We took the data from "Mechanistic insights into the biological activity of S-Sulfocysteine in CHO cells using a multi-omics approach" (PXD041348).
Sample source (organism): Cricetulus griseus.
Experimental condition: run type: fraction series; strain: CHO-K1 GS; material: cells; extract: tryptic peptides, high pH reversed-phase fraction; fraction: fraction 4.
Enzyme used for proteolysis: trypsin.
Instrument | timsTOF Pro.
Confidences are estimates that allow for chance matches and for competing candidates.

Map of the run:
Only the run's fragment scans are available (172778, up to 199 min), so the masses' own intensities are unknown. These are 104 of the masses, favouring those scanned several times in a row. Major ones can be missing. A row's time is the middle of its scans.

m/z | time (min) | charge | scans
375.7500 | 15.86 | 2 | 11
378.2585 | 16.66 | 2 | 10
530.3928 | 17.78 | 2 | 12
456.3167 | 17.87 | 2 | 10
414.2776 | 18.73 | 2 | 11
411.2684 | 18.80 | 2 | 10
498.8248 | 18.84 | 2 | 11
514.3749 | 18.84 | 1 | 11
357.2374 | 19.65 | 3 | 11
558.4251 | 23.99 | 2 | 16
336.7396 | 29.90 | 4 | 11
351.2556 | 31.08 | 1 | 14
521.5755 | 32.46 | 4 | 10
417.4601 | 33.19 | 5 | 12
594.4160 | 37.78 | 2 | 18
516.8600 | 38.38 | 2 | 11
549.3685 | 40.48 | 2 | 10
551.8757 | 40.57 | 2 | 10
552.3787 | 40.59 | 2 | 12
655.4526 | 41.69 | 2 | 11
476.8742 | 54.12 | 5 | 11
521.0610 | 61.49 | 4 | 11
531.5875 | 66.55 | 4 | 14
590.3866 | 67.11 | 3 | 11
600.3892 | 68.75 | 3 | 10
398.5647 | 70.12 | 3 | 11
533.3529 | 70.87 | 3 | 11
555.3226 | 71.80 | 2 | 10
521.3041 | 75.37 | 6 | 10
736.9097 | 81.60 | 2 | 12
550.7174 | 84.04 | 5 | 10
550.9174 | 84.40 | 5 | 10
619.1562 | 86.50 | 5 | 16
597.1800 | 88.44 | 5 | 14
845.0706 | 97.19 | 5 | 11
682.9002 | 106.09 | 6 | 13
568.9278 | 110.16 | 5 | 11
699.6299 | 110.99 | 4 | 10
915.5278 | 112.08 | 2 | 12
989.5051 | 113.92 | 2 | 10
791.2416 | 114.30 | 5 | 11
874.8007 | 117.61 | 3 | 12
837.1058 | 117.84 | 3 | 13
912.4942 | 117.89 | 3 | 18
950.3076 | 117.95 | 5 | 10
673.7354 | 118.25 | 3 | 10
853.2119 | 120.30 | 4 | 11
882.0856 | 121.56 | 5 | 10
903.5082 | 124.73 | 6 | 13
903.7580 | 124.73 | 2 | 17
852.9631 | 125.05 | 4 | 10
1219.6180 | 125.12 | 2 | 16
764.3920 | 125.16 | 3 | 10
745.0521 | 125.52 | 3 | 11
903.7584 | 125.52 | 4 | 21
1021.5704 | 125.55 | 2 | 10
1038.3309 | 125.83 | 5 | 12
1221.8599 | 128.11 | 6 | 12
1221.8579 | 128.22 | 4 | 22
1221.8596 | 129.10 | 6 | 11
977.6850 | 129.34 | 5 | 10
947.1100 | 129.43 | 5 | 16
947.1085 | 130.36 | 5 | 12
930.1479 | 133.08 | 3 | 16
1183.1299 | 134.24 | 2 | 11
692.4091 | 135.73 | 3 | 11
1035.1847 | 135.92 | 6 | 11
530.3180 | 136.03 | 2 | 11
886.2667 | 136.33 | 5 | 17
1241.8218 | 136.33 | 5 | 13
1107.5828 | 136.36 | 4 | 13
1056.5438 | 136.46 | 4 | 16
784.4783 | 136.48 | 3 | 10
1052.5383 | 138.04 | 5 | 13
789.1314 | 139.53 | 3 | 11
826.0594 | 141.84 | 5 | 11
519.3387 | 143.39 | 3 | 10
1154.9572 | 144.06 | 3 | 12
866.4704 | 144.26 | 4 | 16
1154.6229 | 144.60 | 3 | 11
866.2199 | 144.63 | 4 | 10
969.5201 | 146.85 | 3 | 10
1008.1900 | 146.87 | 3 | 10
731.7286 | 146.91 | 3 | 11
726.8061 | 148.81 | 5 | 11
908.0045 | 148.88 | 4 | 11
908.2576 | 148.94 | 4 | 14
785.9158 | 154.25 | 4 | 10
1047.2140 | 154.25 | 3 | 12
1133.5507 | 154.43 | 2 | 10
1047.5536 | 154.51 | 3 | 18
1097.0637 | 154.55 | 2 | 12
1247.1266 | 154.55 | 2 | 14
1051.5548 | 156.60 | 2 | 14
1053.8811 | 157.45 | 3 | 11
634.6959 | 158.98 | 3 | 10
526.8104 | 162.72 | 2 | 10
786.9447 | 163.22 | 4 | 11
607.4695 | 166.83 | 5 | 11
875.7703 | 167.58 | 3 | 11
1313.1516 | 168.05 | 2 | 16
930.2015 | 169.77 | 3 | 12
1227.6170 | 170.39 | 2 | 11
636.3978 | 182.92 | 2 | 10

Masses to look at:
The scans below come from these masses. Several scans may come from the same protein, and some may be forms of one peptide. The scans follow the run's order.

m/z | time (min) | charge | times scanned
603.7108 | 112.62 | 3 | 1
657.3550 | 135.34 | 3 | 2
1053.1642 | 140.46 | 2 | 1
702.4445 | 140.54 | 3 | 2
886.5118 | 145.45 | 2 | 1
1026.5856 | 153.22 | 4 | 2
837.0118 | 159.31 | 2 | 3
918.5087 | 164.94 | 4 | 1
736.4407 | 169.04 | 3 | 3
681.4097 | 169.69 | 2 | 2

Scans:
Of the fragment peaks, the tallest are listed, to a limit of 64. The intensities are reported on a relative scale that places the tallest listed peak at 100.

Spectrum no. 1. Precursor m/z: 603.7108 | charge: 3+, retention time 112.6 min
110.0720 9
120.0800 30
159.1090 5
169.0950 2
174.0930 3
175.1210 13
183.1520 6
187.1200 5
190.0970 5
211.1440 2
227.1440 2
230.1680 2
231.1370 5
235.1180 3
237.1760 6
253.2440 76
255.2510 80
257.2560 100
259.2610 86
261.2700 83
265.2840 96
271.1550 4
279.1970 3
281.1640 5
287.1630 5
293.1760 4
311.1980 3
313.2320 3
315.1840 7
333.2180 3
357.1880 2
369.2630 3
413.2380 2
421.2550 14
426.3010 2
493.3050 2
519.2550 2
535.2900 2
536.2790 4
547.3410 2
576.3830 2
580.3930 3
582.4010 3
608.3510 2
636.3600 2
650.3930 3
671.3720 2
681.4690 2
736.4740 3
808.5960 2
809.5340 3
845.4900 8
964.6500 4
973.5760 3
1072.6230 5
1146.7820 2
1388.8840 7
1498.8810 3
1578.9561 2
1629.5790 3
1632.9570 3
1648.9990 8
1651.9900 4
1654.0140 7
Assignment: [+304.2071]-K[+304.2071]VQPLVDVFR
How sure: 90%
Next best: none
Protein: Tudor domain-containing protein 7 (H671_2g6181, A0A061IID8)
Fragment assignments:
120.0800 imm(F)
175.1210 y1
369.2630 b1++
421.2550 y3
519.2550 y4-NH3
536.2790 y4
808.5960 a2
845.4900 y7
964.6500 b3
1072.6230 y9
1388.8840 b7

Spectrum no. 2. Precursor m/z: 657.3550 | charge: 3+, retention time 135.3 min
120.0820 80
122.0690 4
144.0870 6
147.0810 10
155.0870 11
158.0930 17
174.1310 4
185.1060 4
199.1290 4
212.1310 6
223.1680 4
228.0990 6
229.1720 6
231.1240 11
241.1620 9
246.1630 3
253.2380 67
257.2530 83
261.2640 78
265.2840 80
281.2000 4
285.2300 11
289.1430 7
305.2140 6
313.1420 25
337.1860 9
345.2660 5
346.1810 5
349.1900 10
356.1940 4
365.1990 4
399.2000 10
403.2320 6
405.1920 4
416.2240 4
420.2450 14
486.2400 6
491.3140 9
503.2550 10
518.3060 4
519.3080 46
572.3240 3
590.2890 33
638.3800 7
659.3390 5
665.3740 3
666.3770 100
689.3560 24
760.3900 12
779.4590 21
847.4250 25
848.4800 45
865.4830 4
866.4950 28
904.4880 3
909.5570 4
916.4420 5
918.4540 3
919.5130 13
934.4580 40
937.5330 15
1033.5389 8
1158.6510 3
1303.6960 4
Assignment: [+304.2071]-DVFLSAVSSAVSSPGSR
How sure: 99%
Next best: none
Protein: Tudor domain-containing protein 7 (H671_2g6181, A0A061IID8)
Fragment assignments:
120.0820 imm(F)
158.0930 y1-NH3
305.2140 cleaved tag
399.2000 y4-NH3
416.2240 y4
420.2450 b1
491.3140 a2
503.2550 y5
519.3080 b2
590.2890 y6
638.3800 a3
666.3770 b3
689.3560 y7
760.3900 y8
779.4590 b4
847.4250 y9
848.4800 b5-H2O
866.4950 b5
916.4420 y10-H2O
919.5130 b6-H2O
934.4580 y10
937.5330 b6

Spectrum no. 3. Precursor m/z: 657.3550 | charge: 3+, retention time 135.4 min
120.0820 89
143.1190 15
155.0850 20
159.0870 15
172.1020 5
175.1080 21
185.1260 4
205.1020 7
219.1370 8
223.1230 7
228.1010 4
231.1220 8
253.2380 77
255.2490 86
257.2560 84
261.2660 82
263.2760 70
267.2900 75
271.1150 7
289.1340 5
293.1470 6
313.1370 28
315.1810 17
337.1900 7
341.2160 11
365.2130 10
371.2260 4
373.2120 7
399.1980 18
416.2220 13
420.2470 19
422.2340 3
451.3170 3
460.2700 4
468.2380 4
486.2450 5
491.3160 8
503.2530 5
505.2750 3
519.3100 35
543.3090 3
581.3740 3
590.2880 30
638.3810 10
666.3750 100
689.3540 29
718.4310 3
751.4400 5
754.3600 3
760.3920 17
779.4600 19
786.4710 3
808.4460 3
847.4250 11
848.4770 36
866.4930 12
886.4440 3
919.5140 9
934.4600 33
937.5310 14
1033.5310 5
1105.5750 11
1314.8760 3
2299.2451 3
The same precursor as scan 2 and at about the same time. Recurring here: scan 2's b6, y4, y5, y6, y7, y8, y9 and y10.
Assignment: [+304.2071]-DVFLSAVSSAVSSPGSR
How sure: 99%
Next best: none
Protein: Tudor domain-containing protein 7 (H671_2g6181, A0A061IID8)
Fragment assignments:
120.0820 imm(F)
371.2260 int(LSAV)
399.1980 y4-NH3
416.2220 y4
420.2470 b1
491.3160 a2
503.2530 y5
519.3100 b2
590.2880 y6
638.3810 a3
666.3750 b3
689.3540 y7
760.3920 y8
779.4600 b4
847.4250 y9
848.4770 b5-H2O
866.4930 b5
919.5140 b6-H2O
934.4600 y10
937.5310 b6
1033.5310 y11

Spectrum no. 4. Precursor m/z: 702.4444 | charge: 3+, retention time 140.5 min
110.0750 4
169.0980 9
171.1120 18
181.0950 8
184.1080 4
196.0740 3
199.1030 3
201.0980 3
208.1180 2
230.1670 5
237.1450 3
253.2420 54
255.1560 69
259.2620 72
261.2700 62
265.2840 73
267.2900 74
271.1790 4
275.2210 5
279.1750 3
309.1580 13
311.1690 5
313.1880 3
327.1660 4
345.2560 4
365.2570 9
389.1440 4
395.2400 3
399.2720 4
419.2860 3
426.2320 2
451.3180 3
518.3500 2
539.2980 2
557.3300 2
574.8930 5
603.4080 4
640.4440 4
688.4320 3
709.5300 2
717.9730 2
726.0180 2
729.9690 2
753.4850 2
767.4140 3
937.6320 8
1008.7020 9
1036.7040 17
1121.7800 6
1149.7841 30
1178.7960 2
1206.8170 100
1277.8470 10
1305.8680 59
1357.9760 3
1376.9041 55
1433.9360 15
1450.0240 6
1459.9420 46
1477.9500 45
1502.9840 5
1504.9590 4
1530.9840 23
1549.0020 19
Assignment: [+304.2071]-K[+304.2071]VTVLGVATAPTQVL
How sure: 99%
Next best: none
Protein: Lysosomal alpha-glucosidase (A0A8C2QK49)
Fragment assignments:
309.1580 int(PTQ-H2O)
327.1660 int(PTQ)
426.2320 int(PTQV)
557.3300 y5
709.5300 a1
937.6320 b3
1008.7020 a4
1036.7040 b4
1149.7841 b5
1206.8170 b6
1305.8680 b7
1376.9041 b8
1459.9420 b9-H2O
1477.9500 b9
1530.9840 b10-H2O
1549.0020 b10

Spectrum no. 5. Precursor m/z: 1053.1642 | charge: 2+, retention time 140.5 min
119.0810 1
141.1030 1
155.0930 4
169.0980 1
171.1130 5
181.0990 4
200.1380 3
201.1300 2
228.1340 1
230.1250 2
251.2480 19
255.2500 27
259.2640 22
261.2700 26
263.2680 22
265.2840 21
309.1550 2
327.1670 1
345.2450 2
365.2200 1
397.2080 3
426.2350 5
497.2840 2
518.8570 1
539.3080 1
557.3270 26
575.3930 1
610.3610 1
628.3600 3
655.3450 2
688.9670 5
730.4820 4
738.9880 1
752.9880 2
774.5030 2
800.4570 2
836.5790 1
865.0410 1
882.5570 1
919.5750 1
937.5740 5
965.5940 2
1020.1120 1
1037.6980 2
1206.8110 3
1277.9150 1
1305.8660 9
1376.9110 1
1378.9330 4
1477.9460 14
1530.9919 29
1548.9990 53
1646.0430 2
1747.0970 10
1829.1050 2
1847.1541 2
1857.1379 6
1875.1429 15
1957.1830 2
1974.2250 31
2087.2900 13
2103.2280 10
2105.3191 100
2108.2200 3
The same neutral mass as scan 4, at another charge and at about the same time. The peaks in common include that scan's b6, b7, b8, b9, b10 and y5.
Assignment: [+304.2071]-K[+304.2071]VTVLGVATAPTQVL
How sure: 99%
Next best: none
Protein: Lysosomal alpha-glucosidase (A0A8C2QK49)
Fragment assignments:
228.1340 int(GVA)
309.1550 int(PTQ-H2O)
327.1670 int(PTQ)
426.2350 int(PTQV)
557.3270 y5
610.3610 y6-H2O
628.3600 y6
688.9670 b8++
730.4820 b9-H2O++
800.4570 y8
836.5790 b2
865.0410 b12-H2O++
1206.8110 b6
1305.8660 b7
1376.9110 b8
1477.9460 b9
1530.9919 b10-H2O
1548.9990 b10
1646.0430 b11
1747.0970 b12
1847.1541 a13
1857.1379 b13-H2O
1875.1429 b13
1957.1830 b14-NH3
1974.2250 b14
2105.3191 prec

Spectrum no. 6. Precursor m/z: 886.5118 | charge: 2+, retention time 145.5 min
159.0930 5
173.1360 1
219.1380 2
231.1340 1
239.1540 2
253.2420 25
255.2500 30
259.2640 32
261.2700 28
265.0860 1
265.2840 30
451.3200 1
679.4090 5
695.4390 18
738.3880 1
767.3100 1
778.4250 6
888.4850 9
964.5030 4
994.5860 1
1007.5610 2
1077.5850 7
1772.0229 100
Assignment: [+304.2071]-SLTGDWIPFK[+304.2071]
How sure: 90%
Next best: none
Protein: Tudor domain-containing protein 7 (H671_2g6181, A0A061IID8)
Fragment assignments:
159.0930 imm(W)
451.3200 y1
695.4390 y3
778.4250 b5
964.5030 b6
1077.5850 b7
1772.0229 prec

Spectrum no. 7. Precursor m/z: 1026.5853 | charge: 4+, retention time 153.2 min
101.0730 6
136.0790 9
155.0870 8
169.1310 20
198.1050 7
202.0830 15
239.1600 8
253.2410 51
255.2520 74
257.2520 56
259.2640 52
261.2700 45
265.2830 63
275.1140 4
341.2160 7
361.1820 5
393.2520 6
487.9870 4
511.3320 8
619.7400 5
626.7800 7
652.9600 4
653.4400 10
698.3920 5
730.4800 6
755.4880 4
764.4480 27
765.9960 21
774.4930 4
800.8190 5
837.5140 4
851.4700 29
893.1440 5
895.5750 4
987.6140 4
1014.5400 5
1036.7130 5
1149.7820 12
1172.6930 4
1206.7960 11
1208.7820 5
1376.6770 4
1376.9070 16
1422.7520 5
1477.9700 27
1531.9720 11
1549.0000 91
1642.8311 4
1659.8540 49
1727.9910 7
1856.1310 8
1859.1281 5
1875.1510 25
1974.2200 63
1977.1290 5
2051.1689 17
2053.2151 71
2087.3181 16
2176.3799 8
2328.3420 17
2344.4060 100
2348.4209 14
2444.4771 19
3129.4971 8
Compared with scan 5, the neutral mass is about 1998.00 Da heavier. Shared peaks include that scan's b6, b8, b9, b10, b13 and b14.
Assignment: [+304.2071]-K[+304.2071]VTVLGVATAPTQVLSNGVPVSNFTYSPESK[+304.2071]
How sure: 99%
Next best: none
Protein: Lysosomal alpha-glucosidase (A0A8C2QK49)
Fragment assignments:
341.2160 int(QVL)
653.4400 b7++
730.4800 b9-H2O++
764.4480 y4
765.9960 b10-H2O++
851.4700 y5
987.6140 b14++
1014.5400 y6
1036.7130 b4
1149.7820 b5
1206.7960 b6
1376.6770 y9
1376.9070 b8
1477.9700 b9
1531.9720 b10-NH3
1549.0000 b10
1642.8311 y12-NH3
1659.8540 y12
1875.1510 b13
1974.2200 b14
2087.3181 b15
2328.3420 b18-NH3
2444.4771 b19

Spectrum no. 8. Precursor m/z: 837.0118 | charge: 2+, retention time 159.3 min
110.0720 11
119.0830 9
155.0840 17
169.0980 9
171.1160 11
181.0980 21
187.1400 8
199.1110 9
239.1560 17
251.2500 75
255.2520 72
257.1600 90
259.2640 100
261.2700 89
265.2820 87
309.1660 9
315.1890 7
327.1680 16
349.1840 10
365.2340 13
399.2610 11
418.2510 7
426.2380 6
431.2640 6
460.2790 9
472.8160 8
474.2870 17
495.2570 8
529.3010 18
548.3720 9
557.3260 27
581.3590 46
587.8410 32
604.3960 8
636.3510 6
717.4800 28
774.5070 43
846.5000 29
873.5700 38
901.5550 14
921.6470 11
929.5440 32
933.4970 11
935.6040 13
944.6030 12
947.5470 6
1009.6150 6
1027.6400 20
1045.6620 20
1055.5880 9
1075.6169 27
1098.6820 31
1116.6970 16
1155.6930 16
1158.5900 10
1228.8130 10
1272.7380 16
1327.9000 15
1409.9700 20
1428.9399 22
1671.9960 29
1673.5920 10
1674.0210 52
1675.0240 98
Against scan 4, this peptide measures about 432.30 Da lighter. The peaks in common include that scan's y5. Moved by the same mass: that scan's b4 to 604.3960 (b3 here), b5 to 717.4800 (b4 here), b6 to 774.5070 (b5 here), b7 to 873.5700 (b6 here), b8 to 944.6030 (b7 here).
Assignment: [+304.2071]-VTVLGVATAPTQVL
How sure: 99%
Next best: none
Protein: Lysosomal alpha-glucosidase (A0A8C2QK49)
Fragment assignments:
460.2790 y4
557.3260 y5
604.3960 b3
717.4800 b4
774.5070 b5
873.5700 b6
944.6030 b7
1027.6400 b8-H2O
1045.6620 b8
1098.6820 b9-H2O
1116.6970 b9

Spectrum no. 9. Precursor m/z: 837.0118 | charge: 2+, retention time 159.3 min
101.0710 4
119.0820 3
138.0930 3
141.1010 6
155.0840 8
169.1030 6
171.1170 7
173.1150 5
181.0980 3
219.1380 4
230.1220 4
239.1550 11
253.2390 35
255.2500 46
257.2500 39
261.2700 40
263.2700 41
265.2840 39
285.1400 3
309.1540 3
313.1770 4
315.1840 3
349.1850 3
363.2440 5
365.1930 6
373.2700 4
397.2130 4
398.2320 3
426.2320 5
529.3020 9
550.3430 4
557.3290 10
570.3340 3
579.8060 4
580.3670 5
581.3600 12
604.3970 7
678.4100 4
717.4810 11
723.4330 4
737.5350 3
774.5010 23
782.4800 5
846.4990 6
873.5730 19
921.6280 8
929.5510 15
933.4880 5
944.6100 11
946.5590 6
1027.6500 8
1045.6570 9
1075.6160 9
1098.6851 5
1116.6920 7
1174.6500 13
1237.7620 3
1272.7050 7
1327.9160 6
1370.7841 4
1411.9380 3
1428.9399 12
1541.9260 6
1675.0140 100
Same precursor as scan 8 and at about the same time. Recurring here: that scan's b3, b4, b5, b6, b7, b8, b9 and y5.
Assignment: [+304.2071]-VTVLGVATAPTQVL
How sure: 99%
Next best: none
Protein: Lysosomal alpha-glucosidase (A0A8C2QK49)
Fragment assignments:
101.0710 imm(Q)
557.3290 y5
604.3970 b3
717.4810 b4
774.5010 b5
873.5730 b6
944.6100 b7
1027.6500 b8-H2O
1045.6570 b8
1098.6851 b9-H2O
1116.6920 b9
1541.9260 b13

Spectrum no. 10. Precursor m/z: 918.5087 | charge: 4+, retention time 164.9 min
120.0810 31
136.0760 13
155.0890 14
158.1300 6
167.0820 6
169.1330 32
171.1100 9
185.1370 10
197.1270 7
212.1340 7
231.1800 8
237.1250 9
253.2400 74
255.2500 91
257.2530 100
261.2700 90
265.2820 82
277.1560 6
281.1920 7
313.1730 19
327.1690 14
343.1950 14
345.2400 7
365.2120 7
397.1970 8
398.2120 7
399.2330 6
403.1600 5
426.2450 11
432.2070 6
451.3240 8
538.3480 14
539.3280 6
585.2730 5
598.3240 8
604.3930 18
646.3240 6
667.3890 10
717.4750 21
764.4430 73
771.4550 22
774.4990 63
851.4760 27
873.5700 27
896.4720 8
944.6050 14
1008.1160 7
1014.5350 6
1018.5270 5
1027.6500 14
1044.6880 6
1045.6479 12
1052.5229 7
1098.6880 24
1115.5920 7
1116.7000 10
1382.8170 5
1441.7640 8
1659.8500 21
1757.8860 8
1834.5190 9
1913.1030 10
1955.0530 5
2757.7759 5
Relative to scan 7, the neutral mass is about 432.31 Da lighter. Recurring here: scan 7's y4, y5, y6 and y12. Moved by the same mass: scan 7's b4 to 604.3930 (b3 here), b5 to 717.4750 (b4 here), b6 to 774.4990 (b5 here), b8 to 944.6050 (b7 here), b9 to 1045.6479 (b8 here).
Assignment: [+304.2071]-VTVLGVATAPTQVLSNGVPVSNFTYSPESK[+304.2071]
How sure: 99%
Next best: none
Protein: Lysosomal alpha-glucosidase (A0A8C2QK49)
Fragment assignments:
120.0810 imm(F)
136.0760 imm(Y)
343.1950 int(VATA)
426.2450 y5++
451.3240 y1
538.3480 y2
604.3930 b3
667.3890 y3
717.4750 b4
764.4430 y4
774.4990 b5
851.4760 y5
873.5700 b6
944.6050 b7
1014.5350 y6
1027.6500 b8-H2O
1045.6479 b8
1098.6880 b9-H2O
1115.5920 y7
1116.7000 b9
1659.8500 y12
1913.1030 b17

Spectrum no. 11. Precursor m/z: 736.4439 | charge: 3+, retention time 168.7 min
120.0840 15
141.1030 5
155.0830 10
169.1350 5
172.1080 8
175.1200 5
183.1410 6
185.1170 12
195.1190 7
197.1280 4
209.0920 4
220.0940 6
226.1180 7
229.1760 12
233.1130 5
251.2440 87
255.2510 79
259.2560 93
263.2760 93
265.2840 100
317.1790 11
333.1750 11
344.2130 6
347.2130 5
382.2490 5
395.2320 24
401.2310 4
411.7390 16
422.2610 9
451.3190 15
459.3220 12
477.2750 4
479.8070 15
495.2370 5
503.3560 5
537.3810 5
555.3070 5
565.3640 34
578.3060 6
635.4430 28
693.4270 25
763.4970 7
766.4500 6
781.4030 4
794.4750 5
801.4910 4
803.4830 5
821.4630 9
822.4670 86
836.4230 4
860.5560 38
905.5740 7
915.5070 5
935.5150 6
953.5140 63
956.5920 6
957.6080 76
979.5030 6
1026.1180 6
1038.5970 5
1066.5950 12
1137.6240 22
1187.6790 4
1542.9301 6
Assignment: [+304.2071]-FLQEMLAIPPQAIK[+304.2071]
How sure: 99%
Next best: none
Protein: Tudor domain-containing protein 7 (H671_2g6181, A0A061IID8)
Fragment assignments:
382.2490 y4++
422.2610 y5-NH3++
451.3190 y1
537.3810 a2
565.3640 b2
635.4430 y3
693.4270 b3
763.4970 y4
794.4750 a4
822.4670 b4
860.5560 y5
935.5150 b5-H2O
953.5140 b5
957.6080 y6
1038.5970 a6
1066.5950 b6
1137.6240 b7

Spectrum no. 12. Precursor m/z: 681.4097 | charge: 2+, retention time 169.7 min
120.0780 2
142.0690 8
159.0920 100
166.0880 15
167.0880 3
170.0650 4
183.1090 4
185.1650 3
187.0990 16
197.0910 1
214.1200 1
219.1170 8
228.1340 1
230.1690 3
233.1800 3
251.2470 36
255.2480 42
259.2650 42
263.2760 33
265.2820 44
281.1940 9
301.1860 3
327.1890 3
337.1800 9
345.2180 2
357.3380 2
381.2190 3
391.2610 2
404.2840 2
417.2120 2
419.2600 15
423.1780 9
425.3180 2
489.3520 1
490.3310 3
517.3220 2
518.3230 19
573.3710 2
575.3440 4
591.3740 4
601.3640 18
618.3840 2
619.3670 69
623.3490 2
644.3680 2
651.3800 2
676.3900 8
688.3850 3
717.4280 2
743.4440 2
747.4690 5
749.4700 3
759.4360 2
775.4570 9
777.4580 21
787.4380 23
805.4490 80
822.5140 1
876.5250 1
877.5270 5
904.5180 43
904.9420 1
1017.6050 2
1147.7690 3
Assignment: [+304.2071]-NVTWVIVNL
How sure: 95%
Next best: none
Protein: Importin subunit alpha-4 isoform X3 (Kpna3, A0A9J7J5Y7)
Fragment assignments:
159.0920 imm(W)
214.1200 int(VN)
228.1340 y2-H2O
345.2180 y3
391.2610 a1
419.2600 b1
490.3310 a2
518.3230 b2
591.3740 a3
601.3640 b3-H2O
619.3670 b3
743.4440 y6
777.4580 a4
787.4380 b4-H2O
805.4490 b4
876.5250 a5
904.5180 b5
1017.6050 b6

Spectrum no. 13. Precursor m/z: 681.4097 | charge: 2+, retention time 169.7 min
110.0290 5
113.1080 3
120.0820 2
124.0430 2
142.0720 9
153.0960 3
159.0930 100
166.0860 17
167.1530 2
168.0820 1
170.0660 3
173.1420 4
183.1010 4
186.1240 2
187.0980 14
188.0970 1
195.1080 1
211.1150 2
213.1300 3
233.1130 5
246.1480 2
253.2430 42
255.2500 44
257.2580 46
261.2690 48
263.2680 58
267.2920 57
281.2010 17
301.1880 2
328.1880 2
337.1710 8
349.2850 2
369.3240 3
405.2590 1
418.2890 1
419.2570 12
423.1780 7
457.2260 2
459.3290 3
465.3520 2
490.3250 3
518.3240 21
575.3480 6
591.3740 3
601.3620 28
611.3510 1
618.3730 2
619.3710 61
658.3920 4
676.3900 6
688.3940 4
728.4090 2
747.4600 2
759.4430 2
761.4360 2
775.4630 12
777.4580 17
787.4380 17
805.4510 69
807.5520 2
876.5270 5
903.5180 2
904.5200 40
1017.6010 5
Same precursor as scan 12 and at about the same time. Recurring here: that scan's b1, b2, b3, b4, b5 and b6.
Assignment: [+304.2071]-NVTWVIVNL
How sure: 98%
Next best: none
Protein: Importin subunit alpha-4 isoform X3 (Kpna3, A0A9J7J5Y7)
Fragment assignments:
159.0930 imm(W)
328.1880 y3-NH3
419.2570 b1
490.3250 a2
518.3240 b2
591.3740 a3
601.3620 b3-H2O
619.3710 b3
777.4580 a4
787.4380 b4-H2O
805.4510 b4
876.5270 a5
904.5200 b5
1017.6010 b6

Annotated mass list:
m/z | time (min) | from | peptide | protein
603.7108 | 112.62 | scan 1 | [+304.2071]-K[+304.2071]VQPLVDVFR | Tudor domain-containing protein 7 (A0A061IID8)
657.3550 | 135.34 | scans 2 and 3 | [+304.2071]-DVFLSAVSSAVSSPGSR | Tudor domain-containing protein 7 (A0A061IID8)
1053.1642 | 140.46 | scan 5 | [+304.2071]-K[+304.2071]VTVLGVATAPTQVL | Lysosomal alpha-glucosidase (A0A8C2QK49)
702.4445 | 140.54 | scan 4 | [+304.2071]-K[+304.2071]VTVLGVATAPTQVL | Lysosomal alpha-glucosidase (A0A8C2QK49)
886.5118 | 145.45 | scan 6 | [+304.2071]-SLTGDWIPFK[+304.2071] | Tudor domain-containing protein 7 (A0A061IID8)
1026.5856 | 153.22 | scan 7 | [+304.2071]-K[+304.2071]VTVLGVATAPTQVLSNGVPVSNFTYSPESK[+304.2071] | Lysosomal alpha-glucosidase (A0A8C2QK49)
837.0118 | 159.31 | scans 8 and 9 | [+304.2071]-VTVLGVATAPTQVL | Lysosomal alpha-glucosidase (A0A8C2QK49)
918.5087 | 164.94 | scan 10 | [+304.2071]-VTVLGVATAPTQVLSNGVPVSNFTYSPESK[+304.2071] | Lysosomal alpha-glucosidase (A0A8C2QK49)
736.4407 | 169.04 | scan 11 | [+304.2071]-FLQEMLAIPPQAIK[+304.2071] | Tudor domain-containing protein 7 (A0A061IID8)
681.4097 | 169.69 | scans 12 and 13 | [+304.2071]-NVTWVIVNL | Kpna3

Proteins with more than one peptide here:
- Scans 1, 2, 3, 6 and 11: 4 peptides of Tudor domain-containing protein 7 (H671_2g6181, A0A061IID8). These scans cover residues 1482-1491, 1925-1938, 2015-2031 and 2172-2181 of its 2554 residues.
- Scans 4, 5, 7, 8, 9 and 10: 4 peptides of Lysosomal alpha-glucosidase (A0A8C2QK49). These scans cover residues 902-932 of its 951 residues.